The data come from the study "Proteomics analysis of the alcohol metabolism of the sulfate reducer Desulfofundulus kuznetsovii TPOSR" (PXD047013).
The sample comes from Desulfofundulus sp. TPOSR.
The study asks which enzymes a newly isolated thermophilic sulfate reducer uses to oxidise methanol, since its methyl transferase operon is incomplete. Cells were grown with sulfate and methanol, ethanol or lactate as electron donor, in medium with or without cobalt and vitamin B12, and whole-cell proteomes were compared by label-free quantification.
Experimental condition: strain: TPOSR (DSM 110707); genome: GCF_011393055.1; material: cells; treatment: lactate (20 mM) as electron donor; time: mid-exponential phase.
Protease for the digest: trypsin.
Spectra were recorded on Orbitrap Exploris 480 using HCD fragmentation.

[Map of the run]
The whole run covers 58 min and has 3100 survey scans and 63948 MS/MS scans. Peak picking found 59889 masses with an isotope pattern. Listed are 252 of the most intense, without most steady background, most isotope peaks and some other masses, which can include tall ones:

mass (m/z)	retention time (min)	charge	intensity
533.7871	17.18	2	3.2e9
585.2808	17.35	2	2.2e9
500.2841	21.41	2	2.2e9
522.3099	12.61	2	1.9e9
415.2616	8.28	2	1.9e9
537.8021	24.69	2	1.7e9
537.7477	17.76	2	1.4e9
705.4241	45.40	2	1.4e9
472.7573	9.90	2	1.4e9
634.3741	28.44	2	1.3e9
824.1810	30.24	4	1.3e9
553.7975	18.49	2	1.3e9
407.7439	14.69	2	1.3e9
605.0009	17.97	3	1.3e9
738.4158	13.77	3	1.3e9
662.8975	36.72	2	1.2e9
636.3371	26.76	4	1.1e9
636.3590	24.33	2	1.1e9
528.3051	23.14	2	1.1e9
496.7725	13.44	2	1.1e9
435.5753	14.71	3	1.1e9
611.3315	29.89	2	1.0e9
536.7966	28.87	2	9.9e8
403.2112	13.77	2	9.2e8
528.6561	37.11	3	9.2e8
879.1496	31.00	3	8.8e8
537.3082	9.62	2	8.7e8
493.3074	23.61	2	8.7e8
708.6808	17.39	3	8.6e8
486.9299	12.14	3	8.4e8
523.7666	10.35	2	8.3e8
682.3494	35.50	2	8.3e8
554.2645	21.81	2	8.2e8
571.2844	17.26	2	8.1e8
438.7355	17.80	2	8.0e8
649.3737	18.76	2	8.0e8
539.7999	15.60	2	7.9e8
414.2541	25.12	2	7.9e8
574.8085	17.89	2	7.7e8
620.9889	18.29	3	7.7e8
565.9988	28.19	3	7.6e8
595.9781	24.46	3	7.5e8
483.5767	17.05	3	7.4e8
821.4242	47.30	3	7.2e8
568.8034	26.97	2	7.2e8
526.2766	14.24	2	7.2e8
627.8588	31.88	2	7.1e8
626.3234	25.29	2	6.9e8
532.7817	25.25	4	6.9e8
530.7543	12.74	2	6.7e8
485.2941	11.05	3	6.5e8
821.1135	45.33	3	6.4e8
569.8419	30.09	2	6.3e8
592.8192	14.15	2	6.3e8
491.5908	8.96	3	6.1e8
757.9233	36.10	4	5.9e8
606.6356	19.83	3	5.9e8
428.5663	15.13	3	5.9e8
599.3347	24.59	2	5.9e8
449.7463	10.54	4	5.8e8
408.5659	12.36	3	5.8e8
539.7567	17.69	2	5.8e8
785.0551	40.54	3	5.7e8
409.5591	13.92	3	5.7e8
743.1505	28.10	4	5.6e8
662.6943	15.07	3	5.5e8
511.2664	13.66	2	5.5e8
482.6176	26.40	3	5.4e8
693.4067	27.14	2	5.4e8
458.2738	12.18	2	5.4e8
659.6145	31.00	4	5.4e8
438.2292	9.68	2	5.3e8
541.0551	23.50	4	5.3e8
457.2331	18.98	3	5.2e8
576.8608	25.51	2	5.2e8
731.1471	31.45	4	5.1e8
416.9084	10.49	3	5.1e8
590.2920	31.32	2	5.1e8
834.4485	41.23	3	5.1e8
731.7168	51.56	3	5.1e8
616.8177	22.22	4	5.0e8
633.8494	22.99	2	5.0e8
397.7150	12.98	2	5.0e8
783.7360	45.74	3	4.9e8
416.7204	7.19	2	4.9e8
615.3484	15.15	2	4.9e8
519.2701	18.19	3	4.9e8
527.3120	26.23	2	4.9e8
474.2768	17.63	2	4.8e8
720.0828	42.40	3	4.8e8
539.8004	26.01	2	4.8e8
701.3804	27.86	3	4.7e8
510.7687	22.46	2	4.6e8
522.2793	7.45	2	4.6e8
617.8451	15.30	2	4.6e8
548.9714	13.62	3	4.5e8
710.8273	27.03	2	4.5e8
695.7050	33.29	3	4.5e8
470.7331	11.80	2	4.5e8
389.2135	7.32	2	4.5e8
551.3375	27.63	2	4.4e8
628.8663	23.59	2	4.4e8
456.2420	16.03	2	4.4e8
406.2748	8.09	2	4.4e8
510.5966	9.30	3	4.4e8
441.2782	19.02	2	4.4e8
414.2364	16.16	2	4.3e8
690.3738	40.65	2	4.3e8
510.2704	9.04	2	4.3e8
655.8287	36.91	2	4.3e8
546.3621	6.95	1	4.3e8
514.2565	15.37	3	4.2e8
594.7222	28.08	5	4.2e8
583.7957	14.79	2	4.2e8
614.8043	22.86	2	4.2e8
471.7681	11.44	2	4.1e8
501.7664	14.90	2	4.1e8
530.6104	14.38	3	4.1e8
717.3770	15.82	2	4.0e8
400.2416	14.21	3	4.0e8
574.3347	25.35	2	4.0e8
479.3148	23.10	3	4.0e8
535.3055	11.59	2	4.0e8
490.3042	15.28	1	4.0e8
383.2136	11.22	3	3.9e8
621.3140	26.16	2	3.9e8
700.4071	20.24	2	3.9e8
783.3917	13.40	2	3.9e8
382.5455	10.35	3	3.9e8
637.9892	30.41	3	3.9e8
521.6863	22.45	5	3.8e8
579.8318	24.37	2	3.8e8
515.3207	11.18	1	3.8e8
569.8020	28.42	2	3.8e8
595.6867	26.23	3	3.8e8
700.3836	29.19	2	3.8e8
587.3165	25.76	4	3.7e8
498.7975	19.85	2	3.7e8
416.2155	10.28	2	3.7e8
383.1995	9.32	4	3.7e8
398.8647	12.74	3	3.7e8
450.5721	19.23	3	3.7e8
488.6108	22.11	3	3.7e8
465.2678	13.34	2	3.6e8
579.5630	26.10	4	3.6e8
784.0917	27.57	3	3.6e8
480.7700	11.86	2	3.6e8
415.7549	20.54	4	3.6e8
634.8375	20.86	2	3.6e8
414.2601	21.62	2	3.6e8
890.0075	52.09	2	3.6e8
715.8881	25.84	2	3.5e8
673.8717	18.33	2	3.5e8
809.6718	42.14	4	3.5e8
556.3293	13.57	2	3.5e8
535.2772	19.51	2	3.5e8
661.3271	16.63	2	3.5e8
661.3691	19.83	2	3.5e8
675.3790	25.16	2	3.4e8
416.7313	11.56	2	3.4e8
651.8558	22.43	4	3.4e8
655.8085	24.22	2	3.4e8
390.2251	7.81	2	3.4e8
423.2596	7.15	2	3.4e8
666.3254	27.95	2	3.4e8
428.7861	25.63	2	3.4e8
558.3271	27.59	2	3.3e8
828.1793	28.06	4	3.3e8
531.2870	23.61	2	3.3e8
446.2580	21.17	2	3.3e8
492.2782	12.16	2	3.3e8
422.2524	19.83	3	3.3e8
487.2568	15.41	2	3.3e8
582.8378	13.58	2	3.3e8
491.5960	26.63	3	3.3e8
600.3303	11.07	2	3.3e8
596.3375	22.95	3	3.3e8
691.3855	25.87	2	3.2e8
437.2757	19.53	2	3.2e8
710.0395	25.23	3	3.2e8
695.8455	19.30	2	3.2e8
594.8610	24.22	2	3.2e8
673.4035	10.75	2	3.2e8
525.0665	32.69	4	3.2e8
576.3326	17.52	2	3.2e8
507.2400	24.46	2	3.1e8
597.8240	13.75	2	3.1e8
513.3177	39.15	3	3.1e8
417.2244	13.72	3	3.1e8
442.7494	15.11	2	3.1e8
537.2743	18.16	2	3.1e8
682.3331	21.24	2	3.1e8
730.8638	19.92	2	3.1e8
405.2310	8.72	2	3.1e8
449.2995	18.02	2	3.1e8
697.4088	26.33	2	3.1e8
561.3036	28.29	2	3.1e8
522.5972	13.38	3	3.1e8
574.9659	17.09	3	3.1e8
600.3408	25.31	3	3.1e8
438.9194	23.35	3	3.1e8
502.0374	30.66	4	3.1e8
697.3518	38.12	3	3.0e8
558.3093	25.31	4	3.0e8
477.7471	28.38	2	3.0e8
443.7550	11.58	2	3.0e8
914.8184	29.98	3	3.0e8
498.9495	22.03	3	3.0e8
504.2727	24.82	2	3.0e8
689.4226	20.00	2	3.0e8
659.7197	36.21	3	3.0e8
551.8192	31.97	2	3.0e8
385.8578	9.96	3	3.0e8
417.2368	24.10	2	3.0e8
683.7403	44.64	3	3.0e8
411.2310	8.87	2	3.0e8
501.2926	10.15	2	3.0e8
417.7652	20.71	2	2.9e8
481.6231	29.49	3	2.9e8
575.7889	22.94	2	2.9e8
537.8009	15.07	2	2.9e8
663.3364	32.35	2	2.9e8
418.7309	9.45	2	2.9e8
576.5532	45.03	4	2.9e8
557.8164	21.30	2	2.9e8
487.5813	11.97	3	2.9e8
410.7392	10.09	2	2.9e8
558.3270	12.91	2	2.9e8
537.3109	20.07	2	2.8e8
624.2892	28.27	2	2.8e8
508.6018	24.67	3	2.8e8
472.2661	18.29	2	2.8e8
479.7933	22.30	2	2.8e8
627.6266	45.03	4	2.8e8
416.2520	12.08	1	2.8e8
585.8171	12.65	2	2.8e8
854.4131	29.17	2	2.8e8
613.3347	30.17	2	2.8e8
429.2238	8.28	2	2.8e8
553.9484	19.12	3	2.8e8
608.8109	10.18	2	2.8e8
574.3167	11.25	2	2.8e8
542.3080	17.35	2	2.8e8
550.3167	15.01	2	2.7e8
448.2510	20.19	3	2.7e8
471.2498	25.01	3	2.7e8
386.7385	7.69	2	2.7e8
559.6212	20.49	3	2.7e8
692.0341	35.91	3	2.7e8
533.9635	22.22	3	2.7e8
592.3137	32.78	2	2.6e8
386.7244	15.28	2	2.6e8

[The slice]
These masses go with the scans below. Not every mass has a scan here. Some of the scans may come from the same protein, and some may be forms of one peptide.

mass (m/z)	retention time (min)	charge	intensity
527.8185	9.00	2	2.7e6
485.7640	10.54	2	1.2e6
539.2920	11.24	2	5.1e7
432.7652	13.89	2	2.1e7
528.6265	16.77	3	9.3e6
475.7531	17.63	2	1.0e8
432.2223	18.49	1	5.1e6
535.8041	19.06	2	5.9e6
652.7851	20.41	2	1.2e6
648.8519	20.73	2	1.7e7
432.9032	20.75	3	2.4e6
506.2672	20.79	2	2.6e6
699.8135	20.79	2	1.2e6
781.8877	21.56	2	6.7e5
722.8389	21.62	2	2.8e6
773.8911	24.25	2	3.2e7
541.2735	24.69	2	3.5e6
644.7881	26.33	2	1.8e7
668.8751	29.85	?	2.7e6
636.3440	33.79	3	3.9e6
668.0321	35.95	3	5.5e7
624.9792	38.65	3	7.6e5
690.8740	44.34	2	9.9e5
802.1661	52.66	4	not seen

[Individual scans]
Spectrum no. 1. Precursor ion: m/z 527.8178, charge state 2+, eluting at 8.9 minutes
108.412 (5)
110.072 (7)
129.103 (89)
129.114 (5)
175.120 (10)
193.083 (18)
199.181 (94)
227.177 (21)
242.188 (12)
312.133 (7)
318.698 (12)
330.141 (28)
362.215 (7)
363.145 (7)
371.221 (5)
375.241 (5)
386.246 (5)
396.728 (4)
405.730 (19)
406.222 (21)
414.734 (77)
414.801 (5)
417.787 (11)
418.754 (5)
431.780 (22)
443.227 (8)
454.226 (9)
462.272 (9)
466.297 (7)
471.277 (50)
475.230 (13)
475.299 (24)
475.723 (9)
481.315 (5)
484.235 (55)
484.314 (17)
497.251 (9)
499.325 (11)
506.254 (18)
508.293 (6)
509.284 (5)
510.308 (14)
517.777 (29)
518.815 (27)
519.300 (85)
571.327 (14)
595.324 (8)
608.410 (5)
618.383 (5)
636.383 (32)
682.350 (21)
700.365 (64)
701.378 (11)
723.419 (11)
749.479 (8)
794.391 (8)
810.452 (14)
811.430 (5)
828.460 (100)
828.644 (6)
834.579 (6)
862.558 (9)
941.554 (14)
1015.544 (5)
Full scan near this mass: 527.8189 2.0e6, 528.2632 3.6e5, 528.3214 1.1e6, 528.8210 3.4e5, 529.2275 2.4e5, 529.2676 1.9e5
Top candidate: LLKEKLHSS
Certainty: secure, 99%
Other candidates: none
Identified fragments:
immonium H	110.072
y2	193.083
a2	199.181
b2	227.177
int LK	242.188
y3-18	312.133
y3	330.141
y7-18^2+	405.730
y7-17^2+	406.222
y7^2+	414.734
b7^2+	431.780
y4	443.227
y8-18^2+	462.272
b4-18	466.297
y8^2+	471.277
b8^2+	475.299
b4	484.314
int LKEK	499.325
int EKLH	508.293
parent-18^2+	518.815
parent-17^2+	519.300
y5	571.327
y6-18	682.350
y6	700.365
y7-18	810.452
y7-17	811.430
y7	828.460
b7	862.558
y8	941.554

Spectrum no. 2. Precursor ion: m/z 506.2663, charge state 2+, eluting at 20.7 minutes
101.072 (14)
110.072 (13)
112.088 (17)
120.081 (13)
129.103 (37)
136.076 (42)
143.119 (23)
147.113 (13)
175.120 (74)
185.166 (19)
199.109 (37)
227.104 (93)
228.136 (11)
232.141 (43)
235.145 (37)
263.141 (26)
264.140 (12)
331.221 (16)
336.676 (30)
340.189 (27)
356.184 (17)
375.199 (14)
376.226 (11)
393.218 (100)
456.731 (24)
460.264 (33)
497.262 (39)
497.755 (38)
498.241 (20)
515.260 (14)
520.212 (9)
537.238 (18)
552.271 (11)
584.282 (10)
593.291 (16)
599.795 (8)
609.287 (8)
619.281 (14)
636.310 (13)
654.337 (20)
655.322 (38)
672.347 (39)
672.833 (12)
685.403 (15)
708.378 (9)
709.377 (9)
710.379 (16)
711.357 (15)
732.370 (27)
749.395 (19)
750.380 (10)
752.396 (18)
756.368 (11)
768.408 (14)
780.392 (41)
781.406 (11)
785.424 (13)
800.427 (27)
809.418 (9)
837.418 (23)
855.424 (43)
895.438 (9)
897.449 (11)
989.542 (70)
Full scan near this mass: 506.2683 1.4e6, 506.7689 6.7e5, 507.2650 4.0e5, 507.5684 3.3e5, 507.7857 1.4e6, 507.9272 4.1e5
Top candidate: PELPDERR
Certainty: probable, 95%
Other candidates: none
Identified fragments:
immonium R-17	112.088
y1	175.120
a2	199.109
b2	227.104
y2	331.221
y5^2+	336.676
b3	340.189
y6^2+	393.218
y3	460.264
parent-18^2+	497.262
parent-17^2+	497.755
b5	552.271
y5-18	654.337
y5-17	655.322
y5	672.347
y6-17	768.408
y6	785.424
a7	809.418
b7	837.418
y7-17	897.449

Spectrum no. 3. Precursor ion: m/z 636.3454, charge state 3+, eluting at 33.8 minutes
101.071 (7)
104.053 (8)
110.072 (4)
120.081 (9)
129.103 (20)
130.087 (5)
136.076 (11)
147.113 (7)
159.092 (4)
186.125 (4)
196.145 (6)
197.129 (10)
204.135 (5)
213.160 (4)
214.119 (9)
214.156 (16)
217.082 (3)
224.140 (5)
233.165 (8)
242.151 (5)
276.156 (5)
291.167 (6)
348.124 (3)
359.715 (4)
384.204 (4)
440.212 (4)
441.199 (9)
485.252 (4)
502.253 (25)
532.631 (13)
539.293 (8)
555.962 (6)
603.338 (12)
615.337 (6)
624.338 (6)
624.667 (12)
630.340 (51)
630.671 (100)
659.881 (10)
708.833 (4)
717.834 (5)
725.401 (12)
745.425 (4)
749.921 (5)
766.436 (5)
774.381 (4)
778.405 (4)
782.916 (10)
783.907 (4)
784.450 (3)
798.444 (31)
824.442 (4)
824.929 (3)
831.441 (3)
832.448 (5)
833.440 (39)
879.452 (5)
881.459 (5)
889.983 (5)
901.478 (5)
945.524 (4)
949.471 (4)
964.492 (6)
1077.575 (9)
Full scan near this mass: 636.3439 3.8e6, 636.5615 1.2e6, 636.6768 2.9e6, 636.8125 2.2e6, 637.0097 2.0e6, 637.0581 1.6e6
Top candidate: QLTDMLKLMDK[Formyl]GTISGK
Certainty: uncertain, 45%
Other candidates: QLTDMLKLMDKGT[Formyl]ISGK (outside chance, 30%); something else (outside chance, 25%)
Identified fragments (first sequence):
a1	101.071
immonium M	104.053
y1-18	129.103
y1-17	130.087
y1	147.113
y2-18	186.125
y2	204.135
int K[Formyl]G	214.119
a2	214.156
int TD	217.082
b2-18	224.140
b2	242.151
y3	291.167
int TDM	348.124
y7^2+	359.715
b4-18	440.212
b4-17	441.199
y10^2+	539.293
y15^3+	555.962
y11^2+	603.338
parent-18^3+	630.340
parent-17^3+	630.671
y12^2+	659.881
y13^2+	725.401
y14-17^2+	774.381
y14^2+	782.916
y15-18^2+	824.442
y15-17^2+	824.929
y8	833.440
y16-17^2+	881.459
y16^2+	889.983
y9	964.492
y10	1077.575

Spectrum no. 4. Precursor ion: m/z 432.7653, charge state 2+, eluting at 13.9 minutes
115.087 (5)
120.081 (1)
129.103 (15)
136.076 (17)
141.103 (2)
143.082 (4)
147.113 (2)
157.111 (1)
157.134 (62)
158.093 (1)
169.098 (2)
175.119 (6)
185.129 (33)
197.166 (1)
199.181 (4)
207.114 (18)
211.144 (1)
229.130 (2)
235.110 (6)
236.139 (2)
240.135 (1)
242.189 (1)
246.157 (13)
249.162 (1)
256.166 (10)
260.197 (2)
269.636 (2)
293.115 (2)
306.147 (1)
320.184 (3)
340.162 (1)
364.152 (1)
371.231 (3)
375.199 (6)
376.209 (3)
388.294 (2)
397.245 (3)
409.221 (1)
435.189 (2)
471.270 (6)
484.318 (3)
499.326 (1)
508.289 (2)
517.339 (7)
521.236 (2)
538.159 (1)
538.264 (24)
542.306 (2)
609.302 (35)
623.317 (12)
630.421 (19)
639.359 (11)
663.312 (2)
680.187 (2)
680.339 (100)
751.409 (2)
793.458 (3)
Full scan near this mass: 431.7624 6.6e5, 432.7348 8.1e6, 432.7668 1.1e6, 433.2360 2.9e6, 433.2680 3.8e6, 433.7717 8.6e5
Top candidate: AYLEKLK
Certainty: secure, 98%
Other candidates: none
Identified fragments:
y1-18	129.103
immonium Y	136.076
y1	147.113
a2	207.114
b2	235.110
y2-18	242.189
y2	260.197
y3	388.294
y6^2+	397.245
y4-18	499.326
y4	517.339
y5	630.421
Likely co-fragmented peptide: ALAAYEAR/2 at m/z 432.74, with y1 175.119, b2 185.129, y2 246.157, b3 256.166, y3 375.199, y4 538.264, y5 609.302, y6 680.339

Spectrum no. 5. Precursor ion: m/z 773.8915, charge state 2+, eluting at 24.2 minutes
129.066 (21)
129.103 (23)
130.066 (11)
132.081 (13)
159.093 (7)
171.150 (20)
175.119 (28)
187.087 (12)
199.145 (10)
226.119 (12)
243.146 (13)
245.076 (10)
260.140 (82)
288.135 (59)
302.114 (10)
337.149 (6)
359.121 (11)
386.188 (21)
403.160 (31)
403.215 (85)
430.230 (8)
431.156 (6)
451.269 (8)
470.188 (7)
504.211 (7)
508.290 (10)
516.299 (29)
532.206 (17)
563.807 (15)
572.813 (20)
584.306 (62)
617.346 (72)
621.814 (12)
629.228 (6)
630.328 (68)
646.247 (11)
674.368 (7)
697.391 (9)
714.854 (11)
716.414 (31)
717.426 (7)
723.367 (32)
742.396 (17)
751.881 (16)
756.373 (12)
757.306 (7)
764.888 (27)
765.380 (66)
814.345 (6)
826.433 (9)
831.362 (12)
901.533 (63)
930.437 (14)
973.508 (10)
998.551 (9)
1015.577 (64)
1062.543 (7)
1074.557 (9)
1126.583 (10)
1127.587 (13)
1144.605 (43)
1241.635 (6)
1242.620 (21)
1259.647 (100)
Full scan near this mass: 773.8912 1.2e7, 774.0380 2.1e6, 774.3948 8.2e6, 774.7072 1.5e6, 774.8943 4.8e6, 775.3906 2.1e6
Top candidate: TWDENKGVTLPMR
Certainty: secure, 99%
Other candidates: none
Identified fragments:
immonium W	159.093
y1	175.119
int NK	243.146
int DE	245.076
a2	260.140
b2	288.135
int WD	302.114
int DEN	359.121
y3-17	386.188
b3	403.160
y3	403.215
int WDE	431.156
y8^2+	451.269
a4	504.211
y9^2+	508.290
y4	516.299
b4	532.206
y10-18^2+	563.807
y10^2+	572.813
y5	617.346
y11-17^2+	621.814
b5-17	629.228
y11^2+	630.328
b5	646.247
y12-17^2+	714.854
y6	716.414
y12^2+	723.367
parent-18^2+	764.888
parent-17^2+	765.380
b7-17	814.345
b7	831.362
y8	901.533
b8	930.437
y9-17	998.551
y9	1015.577
y10-17	1127.587
y11-17	1242.620
y11	1259.647

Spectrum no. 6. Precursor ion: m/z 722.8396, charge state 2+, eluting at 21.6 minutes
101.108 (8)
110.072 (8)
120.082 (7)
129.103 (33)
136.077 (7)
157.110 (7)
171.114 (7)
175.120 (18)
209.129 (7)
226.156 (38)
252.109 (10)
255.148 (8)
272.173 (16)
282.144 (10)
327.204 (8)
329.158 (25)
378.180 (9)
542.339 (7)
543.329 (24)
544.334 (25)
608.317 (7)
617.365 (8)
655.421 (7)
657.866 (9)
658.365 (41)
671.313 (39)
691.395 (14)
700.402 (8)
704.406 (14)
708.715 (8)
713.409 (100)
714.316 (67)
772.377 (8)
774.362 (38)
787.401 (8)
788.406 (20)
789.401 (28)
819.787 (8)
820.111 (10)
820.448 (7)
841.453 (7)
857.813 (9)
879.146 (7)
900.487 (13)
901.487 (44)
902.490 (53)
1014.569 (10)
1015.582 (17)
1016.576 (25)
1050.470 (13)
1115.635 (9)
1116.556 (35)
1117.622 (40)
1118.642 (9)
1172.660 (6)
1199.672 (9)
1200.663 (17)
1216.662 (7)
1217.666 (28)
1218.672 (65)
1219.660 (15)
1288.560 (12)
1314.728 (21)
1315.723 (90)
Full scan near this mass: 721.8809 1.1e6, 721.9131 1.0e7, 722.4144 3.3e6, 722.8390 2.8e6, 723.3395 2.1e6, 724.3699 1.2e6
Top candidate: RGDAVGDTMFYGR
Certainty: favoured, 80%
Other candidates: something else (outside chance, 20%)
Identified fragments:
immonium F	120.082
immonium Y	136.077
y1-18	157.110
y1	175.120
b3	329.158
y3-17	378.180
b7	671.313
y6	774.362
b10	1050.470
y12	1288.560

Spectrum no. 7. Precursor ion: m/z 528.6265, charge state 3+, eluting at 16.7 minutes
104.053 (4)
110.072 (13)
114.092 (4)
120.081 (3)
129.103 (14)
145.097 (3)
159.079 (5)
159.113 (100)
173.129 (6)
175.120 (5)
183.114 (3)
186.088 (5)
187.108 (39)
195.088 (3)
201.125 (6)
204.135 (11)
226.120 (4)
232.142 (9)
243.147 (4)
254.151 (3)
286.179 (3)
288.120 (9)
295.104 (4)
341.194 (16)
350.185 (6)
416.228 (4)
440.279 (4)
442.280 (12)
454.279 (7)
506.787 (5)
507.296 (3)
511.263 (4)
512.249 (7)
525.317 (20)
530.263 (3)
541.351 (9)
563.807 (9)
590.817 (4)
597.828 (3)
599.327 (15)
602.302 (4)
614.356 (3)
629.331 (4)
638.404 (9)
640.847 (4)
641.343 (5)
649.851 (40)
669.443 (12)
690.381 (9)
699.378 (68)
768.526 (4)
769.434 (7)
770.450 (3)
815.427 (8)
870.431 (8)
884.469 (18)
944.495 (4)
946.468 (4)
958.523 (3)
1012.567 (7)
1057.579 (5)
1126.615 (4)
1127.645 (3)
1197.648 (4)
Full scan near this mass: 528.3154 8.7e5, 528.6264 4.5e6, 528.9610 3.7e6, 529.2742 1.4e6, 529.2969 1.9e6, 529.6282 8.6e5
Top candidate: SVVTANKDMIALHGK
Certainty: secure, 99%
Other candidates: none
Identified fragments:
immonium M	104.053
immonium H	110.072
y1-18	129.103
a2	159.113
int VT-28	173.129
int VT-18	183.114
int AN	186.088
b2	187.108
int HG	195.088
int VT	201.125
y2	204.135
int NK	243.147
b3	286.179
y3	341.194
y4	454.279
y9^2+	506.787
y5	525.317
y10^2+	563.807
y11-17^2+	590.817
y11^2+	599.327
y6	638.404
y12-18^2+	640.847
y12-17^2+	641.343
y12^2+	649.851
y13-18^2+	690.381
y13^2+	699.378
b8	815.427
y8	884.469
b9	946.468
y9	1012.567
y10	1126.615
y11	1197.648

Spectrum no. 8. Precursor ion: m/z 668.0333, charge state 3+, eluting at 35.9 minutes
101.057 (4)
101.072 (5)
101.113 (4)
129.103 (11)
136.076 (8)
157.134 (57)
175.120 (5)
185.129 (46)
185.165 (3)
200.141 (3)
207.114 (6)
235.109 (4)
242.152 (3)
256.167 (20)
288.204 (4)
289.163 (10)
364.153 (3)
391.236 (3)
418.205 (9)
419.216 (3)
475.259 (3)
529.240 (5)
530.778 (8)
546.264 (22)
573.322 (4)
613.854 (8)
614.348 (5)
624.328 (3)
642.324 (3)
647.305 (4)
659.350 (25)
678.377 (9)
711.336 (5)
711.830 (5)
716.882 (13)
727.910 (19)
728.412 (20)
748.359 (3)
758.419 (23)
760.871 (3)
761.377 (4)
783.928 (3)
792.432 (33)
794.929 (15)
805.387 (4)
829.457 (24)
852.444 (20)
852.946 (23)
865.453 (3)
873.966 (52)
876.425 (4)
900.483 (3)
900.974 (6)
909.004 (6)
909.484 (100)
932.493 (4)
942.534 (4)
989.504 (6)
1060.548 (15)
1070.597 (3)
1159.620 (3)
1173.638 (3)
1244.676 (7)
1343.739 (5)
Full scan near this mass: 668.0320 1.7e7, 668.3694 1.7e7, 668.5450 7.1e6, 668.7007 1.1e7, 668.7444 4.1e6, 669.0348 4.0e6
Top candidate: ALAYEVERQIAVLQEGGR
Certainty: secure, 99%
Other candidates: none
Identified fragments:
immonium Q	101.072
immonium Y	136.076
a2	157.134
y1	175.120
b2	185.129
int AY-28	207.114
int AY	235.109
int QI	242.152
b3	256.167
y3	289.163
int AYE	364.153
y4	418.205
y5-17	529.240
b9^2+	530.778
y5	546.264
y11^2+	613.854
y6-17	642.324
y6	659.350
y12^2+	678.377
y13^2+	727.910
y13^2+ iso1	728.412
y7	758.419
y14^2+	792.432
y8	829.457
y15-17^2+	865.453
y15^2+	873.966
y16-18^2+	900.483
y16-17^2+	900.974
y16^2+	909.484
b8	932.493
y9	942.534
b9	1060.548
y10	1070.597
b10	1173.638
b11	1244.676
b12	1343.739

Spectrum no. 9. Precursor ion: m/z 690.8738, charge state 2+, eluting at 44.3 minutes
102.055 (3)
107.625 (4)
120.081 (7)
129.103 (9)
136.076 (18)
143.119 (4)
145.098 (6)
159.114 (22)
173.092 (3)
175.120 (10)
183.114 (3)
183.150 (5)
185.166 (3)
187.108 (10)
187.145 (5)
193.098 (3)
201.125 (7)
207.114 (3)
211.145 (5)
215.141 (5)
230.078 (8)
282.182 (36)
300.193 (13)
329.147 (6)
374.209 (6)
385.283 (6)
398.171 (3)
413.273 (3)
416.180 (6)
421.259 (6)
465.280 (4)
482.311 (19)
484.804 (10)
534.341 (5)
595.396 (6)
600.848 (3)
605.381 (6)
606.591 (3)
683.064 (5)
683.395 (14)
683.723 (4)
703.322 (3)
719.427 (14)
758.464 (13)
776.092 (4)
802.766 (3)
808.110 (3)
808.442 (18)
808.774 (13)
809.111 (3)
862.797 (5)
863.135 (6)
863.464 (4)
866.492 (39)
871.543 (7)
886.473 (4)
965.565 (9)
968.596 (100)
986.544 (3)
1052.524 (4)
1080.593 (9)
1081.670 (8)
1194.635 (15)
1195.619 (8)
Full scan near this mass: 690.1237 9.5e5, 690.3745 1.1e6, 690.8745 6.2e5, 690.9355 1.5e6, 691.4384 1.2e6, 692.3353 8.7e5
Top candidate: SVNDVFNAIFVR
Certainty: secure, 99%
Other candidates: none
Identified fragments:
immonium F	120.081
a2	159.114
y1	175.120
b2	187.108
int VND	329.147
b4-18	398.171
b4	416.180
y3	421.259
y4	534.341
y5	605.381
y6	719.427
y7	866.492
y8	965.565
y9	1080.593
y10	1194.635

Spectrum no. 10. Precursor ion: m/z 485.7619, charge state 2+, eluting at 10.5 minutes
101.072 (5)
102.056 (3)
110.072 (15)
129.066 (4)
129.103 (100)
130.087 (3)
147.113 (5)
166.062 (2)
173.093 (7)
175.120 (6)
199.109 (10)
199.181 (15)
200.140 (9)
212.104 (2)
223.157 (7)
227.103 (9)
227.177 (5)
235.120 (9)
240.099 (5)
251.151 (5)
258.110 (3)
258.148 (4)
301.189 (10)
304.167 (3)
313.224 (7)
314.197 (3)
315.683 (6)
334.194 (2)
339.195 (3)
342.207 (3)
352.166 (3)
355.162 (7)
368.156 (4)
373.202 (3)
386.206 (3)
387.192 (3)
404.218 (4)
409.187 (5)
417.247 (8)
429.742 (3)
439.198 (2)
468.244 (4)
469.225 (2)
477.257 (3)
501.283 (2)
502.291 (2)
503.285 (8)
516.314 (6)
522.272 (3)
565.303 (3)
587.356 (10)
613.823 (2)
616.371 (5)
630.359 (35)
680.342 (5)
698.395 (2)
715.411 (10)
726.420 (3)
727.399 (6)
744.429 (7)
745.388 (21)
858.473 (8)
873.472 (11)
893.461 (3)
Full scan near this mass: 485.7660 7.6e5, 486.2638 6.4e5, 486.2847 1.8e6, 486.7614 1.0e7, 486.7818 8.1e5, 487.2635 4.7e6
Top candidate: PEQIVQEK
Certainty: probable, 90%
Other candidates: none
Identified fragments:
immonium Q	101.072
immonium E	102.056
y1-18	129.103
y1-17	130.087
y1	147.113
a2	199.109
b2	227.103
y2-18	258.148
b3	355.162
y3-18	386.206
y3-17	387.192
y3	404.218
b4	468.244
parent-17^2+	477.257
y4	503.285
y5	616.371
y6-18	726.420
y6-17	727.399
y6	744.429
y7	873.472

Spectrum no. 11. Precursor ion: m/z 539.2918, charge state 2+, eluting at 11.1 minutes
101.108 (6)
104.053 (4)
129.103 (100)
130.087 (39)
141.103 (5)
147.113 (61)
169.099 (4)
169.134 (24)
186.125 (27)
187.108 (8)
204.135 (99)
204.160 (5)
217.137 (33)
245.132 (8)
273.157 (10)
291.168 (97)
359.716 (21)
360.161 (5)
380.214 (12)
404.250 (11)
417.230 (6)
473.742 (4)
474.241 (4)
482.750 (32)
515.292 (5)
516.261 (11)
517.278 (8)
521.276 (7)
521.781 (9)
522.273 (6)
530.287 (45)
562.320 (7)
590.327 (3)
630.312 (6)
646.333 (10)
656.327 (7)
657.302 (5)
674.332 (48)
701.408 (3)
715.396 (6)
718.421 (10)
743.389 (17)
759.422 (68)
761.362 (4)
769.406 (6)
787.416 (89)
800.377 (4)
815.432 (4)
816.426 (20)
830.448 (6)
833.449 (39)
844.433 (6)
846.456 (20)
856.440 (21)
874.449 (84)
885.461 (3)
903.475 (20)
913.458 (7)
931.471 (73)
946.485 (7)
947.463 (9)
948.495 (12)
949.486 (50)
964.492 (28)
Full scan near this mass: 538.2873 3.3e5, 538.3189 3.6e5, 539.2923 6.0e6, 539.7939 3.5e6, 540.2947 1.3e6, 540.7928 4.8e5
Top candidate: LMDRGTISGK
Certainty: secure, 99%
Other candidates: none
Identified fragments:
immonium K	101.108
immonium M	104.053
y1-18	129.103
y1-17	130.087
y1	147.113
y2-18	186.125
y2-17	187.108
y2	204.135
a2	217.137
b2	245.132
y3-18	273.157
y3	291.168
y7^2+	359.716
b3	360.161
y4	404.250
y8^2+	417.230
y9-18^2+	473.742
y9-17^2+	474.241
y9^2+	482.750
b4	516.261
parent-18^2+	530.287
y6	562.320
a6	646.333
b6-18	656.327
b6-17	657.302
b6	674.332
y7	718.421
a7	759.422
b7-18	769.406
b7	787.416
y8-17	816.426
y8	833.449
a8	846.456
b8-18	856.440
b8	874.449
a9	903.475
b9-18	913.458
b9	931.471
y9-18	946.485
y9-17	947.463
y9	964.492

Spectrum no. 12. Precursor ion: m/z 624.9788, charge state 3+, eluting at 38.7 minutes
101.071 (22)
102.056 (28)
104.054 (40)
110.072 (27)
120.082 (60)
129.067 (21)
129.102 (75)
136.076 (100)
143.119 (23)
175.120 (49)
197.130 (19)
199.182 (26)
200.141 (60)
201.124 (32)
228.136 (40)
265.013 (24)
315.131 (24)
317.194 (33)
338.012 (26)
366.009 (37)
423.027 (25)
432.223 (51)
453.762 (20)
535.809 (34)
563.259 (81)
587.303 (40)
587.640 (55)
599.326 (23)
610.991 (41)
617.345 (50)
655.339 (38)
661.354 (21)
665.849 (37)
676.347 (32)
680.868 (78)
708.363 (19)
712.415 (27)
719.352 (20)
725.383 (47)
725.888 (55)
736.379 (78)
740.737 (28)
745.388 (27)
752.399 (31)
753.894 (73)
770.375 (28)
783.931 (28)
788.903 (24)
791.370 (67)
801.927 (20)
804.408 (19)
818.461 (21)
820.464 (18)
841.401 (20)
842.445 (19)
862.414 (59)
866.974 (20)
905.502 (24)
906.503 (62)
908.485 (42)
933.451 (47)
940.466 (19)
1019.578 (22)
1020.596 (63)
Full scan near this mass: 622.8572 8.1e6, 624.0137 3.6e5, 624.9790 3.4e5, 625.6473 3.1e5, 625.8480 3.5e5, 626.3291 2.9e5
Top candidate: GAGELPTGSAVAADIMDAAR
Certainty: secure, 99%
Other candidates: none
Identified fragments:
a2	101.071
immonium E	102.056
immonium M	104.054
b2	129.067
y1	175.120
b4	315.131
y3	317.194
y4	432.223
y5	563.259
y6	676.347
b9	770.375
y7	791.370
b10	841.401
y8	862.414
y9	933.451
b11	940.466

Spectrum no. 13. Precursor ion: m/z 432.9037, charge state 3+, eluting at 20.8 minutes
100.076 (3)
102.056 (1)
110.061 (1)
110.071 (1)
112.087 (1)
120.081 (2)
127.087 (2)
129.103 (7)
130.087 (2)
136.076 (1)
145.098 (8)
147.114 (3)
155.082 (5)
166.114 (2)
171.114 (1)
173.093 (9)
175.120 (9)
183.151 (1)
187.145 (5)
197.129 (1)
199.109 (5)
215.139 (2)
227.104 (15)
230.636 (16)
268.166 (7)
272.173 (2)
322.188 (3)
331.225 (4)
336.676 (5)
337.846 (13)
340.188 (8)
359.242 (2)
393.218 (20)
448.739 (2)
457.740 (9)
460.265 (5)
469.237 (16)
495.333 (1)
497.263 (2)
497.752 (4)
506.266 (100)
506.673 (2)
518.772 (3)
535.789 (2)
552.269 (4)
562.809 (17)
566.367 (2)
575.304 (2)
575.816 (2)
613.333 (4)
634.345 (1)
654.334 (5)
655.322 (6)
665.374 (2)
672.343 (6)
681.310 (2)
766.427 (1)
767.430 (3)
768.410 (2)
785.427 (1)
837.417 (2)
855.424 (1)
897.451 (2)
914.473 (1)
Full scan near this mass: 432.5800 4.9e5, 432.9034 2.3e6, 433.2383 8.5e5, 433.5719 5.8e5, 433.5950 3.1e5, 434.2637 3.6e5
Against scan 2, the neutral mass is about 285.17 Da heavier. Shared peaks include that scan's y1, y2, y3, y5, y5^2+, y6 and y6^2+.
Top candidate: ATLPELPDERR
Certainty: secure, 99%
Other candidates: none
Identified fragments:
immonium E	102.056
immonium R-17	112.087
a2	145.098
b2-18	155.082
y2^2+	166.114
b2	173.093
y1	175.120
int TL-28	187.145
int TL-18	197.129
int PE-28	199.109
int TL	215.139
int PE	227.104
y3^2+	230.636
b3-18	268.166
y2	331.225
y5^2+	336.676
y8^3+	337.846
int LPE	340.188
y6^2+	393.218
y7-18^2+	448.739
y7^2+	457.740
y3	460.265
y8-18^2+	497.263
y8-17^2+	497.752
y8^2+	506.266
int PELPD	552.269
y9^2+	562.809
y10^2+	613.333
y5-18	654.334
y5-17	655.322
y5	672.343
int PELPDE	681.310
y6-17	768.410
y6	785.427
y7-17	897.451
y7	914.473

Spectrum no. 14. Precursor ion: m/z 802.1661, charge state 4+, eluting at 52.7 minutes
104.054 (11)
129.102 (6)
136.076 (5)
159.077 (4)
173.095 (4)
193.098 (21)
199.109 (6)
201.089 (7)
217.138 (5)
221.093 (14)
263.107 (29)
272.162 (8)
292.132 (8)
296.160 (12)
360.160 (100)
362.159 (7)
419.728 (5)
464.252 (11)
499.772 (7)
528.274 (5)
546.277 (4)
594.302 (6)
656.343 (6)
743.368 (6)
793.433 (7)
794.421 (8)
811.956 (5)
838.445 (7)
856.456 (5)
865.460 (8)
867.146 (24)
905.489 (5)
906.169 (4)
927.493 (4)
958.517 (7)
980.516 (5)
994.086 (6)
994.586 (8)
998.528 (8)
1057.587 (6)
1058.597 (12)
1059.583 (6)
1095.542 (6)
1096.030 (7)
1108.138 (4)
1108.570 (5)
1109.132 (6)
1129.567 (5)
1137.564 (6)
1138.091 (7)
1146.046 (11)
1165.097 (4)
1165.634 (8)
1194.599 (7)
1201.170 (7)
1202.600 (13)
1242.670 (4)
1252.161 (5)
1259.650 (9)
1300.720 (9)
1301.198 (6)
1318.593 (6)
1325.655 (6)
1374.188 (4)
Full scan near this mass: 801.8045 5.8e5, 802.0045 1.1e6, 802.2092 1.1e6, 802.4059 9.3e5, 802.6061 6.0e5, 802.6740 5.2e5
Top candidate: GYAEADPTADVEGLDAARKLAILASIAFNSR
Certainty: probable, 90%
Other candidates: none
Identified fragments:
immonium Y	136.076
a2	193.098
b2	221.093
int LAS	272.162
b3	292.132
y5	594.302
b22^3+	743.368
y7	794.421
y8	865.460
y25^3+	867.146
y26^3+	905.489
y19^2+	994.086
y19^2+ iso1	994.586
y20^2+	1058.597
y21^2+	1108.138
y22^2+	1165.634
y23^2+	1201.170
y24-18^2+	1242.670

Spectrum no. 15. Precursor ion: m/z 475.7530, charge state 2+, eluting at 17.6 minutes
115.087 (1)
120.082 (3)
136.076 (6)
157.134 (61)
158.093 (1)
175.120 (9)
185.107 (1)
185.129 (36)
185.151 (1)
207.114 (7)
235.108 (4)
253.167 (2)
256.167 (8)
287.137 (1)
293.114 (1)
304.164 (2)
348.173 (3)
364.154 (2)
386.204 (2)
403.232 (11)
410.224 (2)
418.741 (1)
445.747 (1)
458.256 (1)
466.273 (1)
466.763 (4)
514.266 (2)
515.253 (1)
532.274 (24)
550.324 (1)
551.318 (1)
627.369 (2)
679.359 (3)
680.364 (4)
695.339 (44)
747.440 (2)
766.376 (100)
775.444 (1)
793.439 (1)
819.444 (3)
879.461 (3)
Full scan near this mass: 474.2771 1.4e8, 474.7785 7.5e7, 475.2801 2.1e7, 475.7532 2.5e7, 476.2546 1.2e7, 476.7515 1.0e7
Against scan 8, this peptide measures about 1051.59 Da lighter. The peaks in common include that scan's b2, b3 and y1. Shifted by that mass, divided by the ion's charge: that scan's y15^2+ to 348.173 (y5^2+ here).
Top candidate: ALAYEVER
Certainty: secure, 99%
Other candidates: none
Identified fragments:
immonium Y	136.076
a2	157.134
y1-17	158.093
y1	175.120
b2	185.129
int AY-28	207.114
int AY	235.108
b3	256.167
y2-17	287.137
int YE	293.114
y2	304.164
y5^2+	348.173
int AYE	364.154
y3-17	386.204
y3	403.232
y4-18	514.266
y4-17	515.253
y4	532.274
y5	695.339
y6	766.376
y7	879.461

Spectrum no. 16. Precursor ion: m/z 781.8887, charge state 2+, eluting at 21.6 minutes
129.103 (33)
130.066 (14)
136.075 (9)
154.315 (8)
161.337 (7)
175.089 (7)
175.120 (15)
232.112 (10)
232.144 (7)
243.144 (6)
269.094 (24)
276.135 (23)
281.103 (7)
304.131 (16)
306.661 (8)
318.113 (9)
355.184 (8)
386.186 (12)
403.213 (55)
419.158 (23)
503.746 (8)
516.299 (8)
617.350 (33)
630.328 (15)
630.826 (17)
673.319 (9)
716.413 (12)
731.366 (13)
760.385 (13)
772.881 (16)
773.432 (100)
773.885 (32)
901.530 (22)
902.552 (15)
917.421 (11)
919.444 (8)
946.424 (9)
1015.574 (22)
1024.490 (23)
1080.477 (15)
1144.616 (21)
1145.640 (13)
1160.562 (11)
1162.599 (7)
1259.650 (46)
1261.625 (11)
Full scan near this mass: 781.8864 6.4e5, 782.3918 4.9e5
Against scan 5, this peptide measures about 15.99 Da heavier. Shared peaks include scan 5's y3, y4, y5, y6, y8, y9, y11 and y11^2+. Shifted by that mass, divided by the ion's charge: that scan's b2 to 304.131, b3 to 419.158, b8 to 946.424, y12^2+ to 731.366.
Top candidate: TW[Oxidation]DENKGVTLPMR
Certainty: probable, 90%
Other candidates: none
Identified fragments:
y1	175.120
int NK	243.144
a2	276.135
b2	304.131
y3-17	386.186
y3	403.213
b3	419.158
y4	516.299
y5	617.350
y11^2+	630.328
y11^2+ iso1	630.826
y6	716.413
y12^2+	731.366
parent-18^2+	772.881
y7	773.432
y8	901.530
b8	946.424
y9	1015.574
y10	1144.616
b10	1160.562
y11	1259.650

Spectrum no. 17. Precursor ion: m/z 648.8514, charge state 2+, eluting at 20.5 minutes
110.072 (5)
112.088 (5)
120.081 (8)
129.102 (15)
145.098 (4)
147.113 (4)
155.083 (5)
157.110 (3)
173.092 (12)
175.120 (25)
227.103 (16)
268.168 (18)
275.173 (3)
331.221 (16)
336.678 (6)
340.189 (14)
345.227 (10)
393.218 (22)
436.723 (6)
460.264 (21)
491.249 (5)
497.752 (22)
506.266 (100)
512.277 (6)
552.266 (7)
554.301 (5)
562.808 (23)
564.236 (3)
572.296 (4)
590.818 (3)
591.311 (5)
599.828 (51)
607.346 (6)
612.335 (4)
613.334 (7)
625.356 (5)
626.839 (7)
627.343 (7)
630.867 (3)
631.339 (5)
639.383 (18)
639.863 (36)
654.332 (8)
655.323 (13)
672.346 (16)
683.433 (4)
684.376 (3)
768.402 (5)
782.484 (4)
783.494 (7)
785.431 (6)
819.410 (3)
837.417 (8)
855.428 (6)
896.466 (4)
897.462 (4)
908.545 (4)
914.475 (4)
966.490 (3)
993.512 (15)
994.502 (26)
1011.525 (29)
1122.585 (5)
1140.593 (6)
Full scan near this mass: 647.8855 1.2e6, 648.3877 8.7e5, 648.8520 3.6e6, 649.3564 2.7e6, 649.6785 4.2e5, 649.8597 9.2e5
Same neutral mass as scan 13, in a different charge state and at about the same time. Shared peaks include scan 13's y5, y5^2+, y6, y6^2+, y7, y8^2+, y9^2+ and y10^2+.
Top candidate: ATLPELPDERR
Certainty: secure, 99%
Other candidates: none
Identified fragments:
immonium R-17	112.088
a2	145.098
b2-18	155.083
y1-18	157.110
b2	173.092
y1	175.120
int PE	227.103
b3-18	268.168
y2	331.221
y5^2+	336.678
int LPE	340.189
y6^2+	393.218
y3	460.264
y8-17^2+	497.752
y8^2+	506.266
b5	512.277
int PELPD	552.266
y9-17^2+	554.301
y9^2+	562.808
b6-18	607.346
y10^2+	613.334
b6	625.356
y5-18	654.332
y5-17	655.323
y5	672.346
y6-17	768.402
y6	785.431
y7-18	896.466
y7-18 iso1	897.462
y7	914.475
b9	966.490
y8-18	993.512
y8-17	994.502
y8	1011.525
b10	1122.585

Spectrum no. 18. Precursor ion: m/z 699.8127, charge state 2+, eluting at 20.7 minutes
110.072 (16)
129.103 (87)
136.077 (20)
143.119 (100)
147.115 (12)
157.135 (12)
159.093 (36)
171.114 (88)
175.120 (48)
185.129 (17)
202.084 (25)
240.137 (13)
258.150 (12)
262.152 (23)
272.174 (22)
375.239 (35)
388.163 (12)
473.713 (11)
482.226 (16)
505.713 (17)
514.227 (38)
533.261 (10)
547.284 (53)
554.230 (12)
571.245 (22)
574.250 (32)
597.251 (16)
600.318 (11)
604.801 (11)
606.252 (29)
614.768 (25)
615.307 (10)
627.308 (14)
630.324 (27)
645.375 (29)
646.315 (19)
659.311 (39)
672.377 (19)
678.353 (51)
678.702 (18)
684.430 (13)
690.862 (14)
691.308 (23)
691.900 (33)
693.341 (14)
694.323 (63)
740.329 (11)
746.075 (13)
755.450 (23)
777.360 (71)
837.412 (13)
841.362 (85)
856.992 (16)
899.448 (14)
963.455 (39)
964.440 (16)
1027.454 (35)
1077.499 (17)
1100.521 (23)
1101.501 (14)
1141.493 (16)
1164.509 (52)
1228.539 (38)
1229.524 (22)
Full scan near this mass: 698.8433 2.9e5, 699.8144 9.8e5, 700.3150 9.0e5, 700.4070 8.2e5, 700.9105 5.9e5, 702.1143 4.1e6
Top candidate: AVSNWM[Oxidation]M[Oxidation]GDLSR
Certainty: secure, 99%
Other candidates: none
Identified fragments:
a2	143.119
immonium W	159.093
b2	171.114
y1	175.120
int SN	202.084
b3-18	240.137
b3	258.150
y2	262.152
y3	375.239
int SNW	388.163
y8-64^2+	482.226
y8-17^2+	505.713
y8^2+	514.227
y5	547.284
y9^2+	571.245
y10-17^2+	606.252
y10^2+	614.768
y6-64	630.324
parent-17^2+	691.308
y6	694.323
y7-64	777.360
y7	841.362
y8	1027.454
y9	1141.493
y10	1228.539

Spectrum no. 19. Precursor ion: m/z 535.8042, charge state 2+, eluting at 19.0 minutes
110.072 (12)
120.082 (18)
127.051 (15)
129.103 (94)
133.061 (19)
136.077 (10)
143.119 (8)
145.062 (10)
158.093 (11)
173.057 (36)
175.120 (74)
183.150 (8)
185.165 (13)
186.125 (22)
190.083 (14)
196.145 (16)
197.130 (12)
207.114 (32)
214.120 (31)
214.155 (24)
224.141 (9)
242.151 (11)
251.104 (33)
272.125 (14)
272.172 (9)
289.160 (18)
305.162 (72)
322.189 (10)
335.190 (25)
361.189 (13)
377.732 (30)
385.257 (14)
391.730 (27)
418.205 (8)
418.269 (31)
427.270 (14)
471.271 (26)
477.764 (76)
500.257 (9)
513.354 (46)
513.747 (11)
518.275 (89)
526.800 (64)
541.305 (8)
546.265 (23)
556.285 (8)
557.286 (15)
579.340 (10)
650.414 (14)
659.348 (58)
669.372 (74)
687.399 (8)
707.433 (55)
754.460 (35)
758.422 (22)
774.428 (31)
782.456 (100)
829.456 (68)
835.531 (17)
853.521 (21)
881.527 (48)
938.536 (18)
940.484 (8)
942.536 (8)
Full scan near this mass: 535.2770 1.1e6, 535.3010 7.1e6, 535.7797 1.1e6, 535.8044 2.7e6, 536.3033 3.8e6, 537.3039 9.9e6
Against scan 8, the neutral mass is about 931.48 Da lighter. The peaks in common include scan 8's y1, y3, y4, y5, y6, y7, y8 and y9. Shifted by that mass: scan 8's b10 to 242.151 (b2 here).
Top candidate: QIAVLQEGGR
Certainty: secure, 99%
Other candidates: none
Identified fragments:
y1-17	158.093
y1	175.120
a2	214.155
b2-18	224.141
b2	242.151
y3	289.160
y4	418.205
parent-18^2+	526.800
y5	546.265
y6	659.348
y7	758.422
y8	829.456
y9	942.536

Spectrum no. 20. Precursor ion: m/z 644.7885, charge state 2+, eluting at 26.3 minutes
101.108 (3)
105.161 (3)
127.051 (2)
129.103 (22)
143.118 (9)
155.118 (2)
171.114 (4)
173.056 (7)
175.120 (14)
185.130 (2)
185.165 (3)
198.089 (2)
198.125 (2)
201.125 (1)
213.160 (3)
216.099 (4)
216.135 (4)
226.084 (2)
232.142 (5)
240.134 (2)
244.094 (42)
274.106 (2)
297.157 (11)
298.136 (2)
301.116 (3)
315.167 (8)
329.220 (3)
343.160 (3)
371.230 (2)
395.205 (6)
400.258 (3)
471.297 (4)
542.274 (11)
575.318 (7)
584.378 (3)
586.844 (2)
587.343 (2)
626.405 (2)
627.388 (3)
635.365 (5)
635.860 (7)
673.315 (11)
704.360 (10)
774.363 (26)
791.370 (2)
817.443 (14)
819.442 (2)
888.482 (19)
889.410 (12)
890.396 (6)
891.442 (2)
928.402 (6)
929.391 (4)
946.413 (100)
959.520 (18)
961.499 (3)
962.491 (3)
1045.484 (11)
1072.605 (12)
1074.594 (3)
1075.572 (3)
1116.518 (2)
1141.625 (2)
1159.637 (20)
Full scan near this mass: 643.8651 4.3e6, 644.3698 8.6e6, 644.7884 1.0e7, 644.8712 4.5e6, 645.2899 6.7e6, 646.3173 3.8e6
Top candidate: GDAVGDTMFYGR
Certainty: secure, 99%
Other candidates: none
Identified fragments:
int AV-28	143.118
int AV	171.114
b2	173.056
y1	175.120
a3	216.099
b3-18	226.084
y2	232.142
b3	244.094
int GDT	274.106
a4	315.167
b4	343.160
y3	395.205
y4	542.274
y5	673.315
y6	774.363
y8-18	928.402
y8-17	929.391
y8	946.413
y9	1045.484
y10	1116.518

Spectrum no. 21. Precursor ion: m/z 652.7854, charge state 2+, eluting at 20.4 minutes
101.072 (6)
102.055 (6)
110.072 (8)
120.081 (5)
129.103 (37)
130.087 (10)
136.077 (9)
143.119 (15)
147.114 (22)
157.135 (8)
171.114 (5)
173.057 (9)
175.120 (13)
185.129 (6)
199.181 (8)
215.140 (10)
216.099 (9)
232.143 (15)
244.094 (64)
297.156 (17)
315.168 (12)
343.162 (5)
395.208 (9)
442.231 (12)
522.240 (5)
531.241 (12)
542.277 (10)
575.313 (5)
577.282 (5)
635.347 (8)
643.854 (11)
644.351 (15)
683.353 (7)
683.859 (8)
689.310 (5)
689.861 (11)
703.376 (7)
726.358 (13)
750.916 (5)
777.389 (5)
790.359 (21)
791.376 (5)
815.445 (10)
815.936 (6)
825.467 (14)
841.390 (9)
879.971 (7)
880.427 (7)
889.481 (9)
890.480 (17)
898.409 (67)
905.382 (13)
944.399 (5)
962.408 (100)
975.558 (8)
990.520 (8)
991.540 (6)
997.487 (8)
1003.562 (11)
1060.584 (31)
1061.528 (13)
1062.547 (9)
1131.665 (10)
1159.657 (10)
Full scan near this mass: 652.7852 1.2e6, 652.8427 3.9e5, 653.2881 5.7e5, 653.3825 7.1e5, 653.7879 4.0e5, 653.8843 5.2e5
Compared with scan 20, the neutral mass is about 15.99 Da heavier. Recurring here: scan 20's b2, b3, b4, y1, y2, y3 and y4. Shifted by that mass: scan 20's y5 to 689.310, y6 to 790.359, y8 to 962.408.
Top candidate: GDAVGDTM[Oxidation]FYGR
Certainty: secure, 99%
Other candidates: none
Identified fragments:
immonium F	120.081
immonium Y	136.077
b2	173.057
y1	175.120
a3	216.099
y2	232.143
b3	244.094
a4	315.168
b4	343.162
y3	395.208
y9-18^2+	522.240
y9^2+	531.241
y4	542.277
y5	689.310
y6-64	726.358
y6	790.359
y7-64	841.390
y8-64	898.409
y7	905.382
y8-18	944.399
y8	962.408

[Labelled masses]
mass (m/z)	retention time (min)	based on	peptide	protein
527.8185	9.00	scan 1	LLKEKLHSS	gatB
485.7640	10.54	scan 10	PEQIVQEK	gatB
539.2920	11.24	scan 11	LMDRGTISGK	a variant or close relative of gatB
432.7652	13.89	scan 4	AYLEKLK	gatB
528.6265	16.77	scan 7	SVVTANKDMIALHGK	Homoserine dehydrogenase (A0A1M6MCQ2)
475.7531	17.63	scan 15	ALAYEVER	gatB
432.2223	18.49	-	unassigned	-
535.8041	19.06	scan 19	QIAVLQEGGR	gatB
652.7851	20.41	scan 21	GDAVGDTM[Oxidation]FYGR	Homoserine dehydrogenase (A0A1M6MCQ2)
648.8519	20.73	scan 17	ATLPELPDERR	gatB
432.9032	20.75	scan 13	ATLPELPDERR	gatB
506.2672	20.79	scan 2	PELPDERR	gatB
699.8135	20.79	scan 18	AVSNWM[Oxidation]M[Oxidation]GDLSR	gatB
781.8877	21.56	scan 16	TW[Oxidation]DENKGVTLPMR	gatB
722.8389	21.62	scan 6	RGDAVGDTMFYGR (uncertain)	Homoserine dehydrogenase (A0A1M6MCQ2), if the peptide is right
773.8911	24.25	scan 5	TWDENKGVTLPMR	gatB
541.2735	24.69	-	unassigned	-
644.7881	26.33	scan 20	GDAVGDTMFYGR	Homoserine dehydrogenase (A0A1M6MCQ2)
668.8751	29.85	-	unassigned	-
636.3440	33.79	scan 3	QLTDMLKLMDK[Formyl]GTISGK (only a guess)	gatB, if the peptide is right
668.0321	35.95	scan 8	ALAYEVERQIAVLQEGGR	gatB
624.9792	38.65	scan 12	GAGELPTGSAVAADIMDAAR	Homoserine dehydrogenase (A0A1M6MCQ2)
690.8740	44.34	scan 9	SVNDVFNAIFVR	Homoserine dehydrogenase (A0A1M6MCQ2)
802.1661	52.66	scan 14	GYAEADPTADVEGLDAARKLAILASIAFNSR	Homoserine dehydrogenase (A0A1M6MCQ2)

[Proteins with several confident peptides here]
- Scans 1, 2, 4, 5, 8, 10, 11, 13, 15, 16, 17, 18 and 19: 11 peptides of Aspartyl/glutamyl-tRNA(Asn/Gln) amidotransferase subunit B (gatB, A0A1M6ITQ7, Desulfofundulus thermosubterraneus) or of its close relatives. Scan 3 may belong here too.
- Scans 7, 9, 12, 14, 20 and 21: 5 peptides of Homoserine dehydrogenase (SAMN02745219_03400, A0A1M6MCQ2, Desulfofundulus thermosubterraneus). These scans cover residues 100-114, 188-218 and 277-320 of its 429 residues. Scan 6 may belong here too.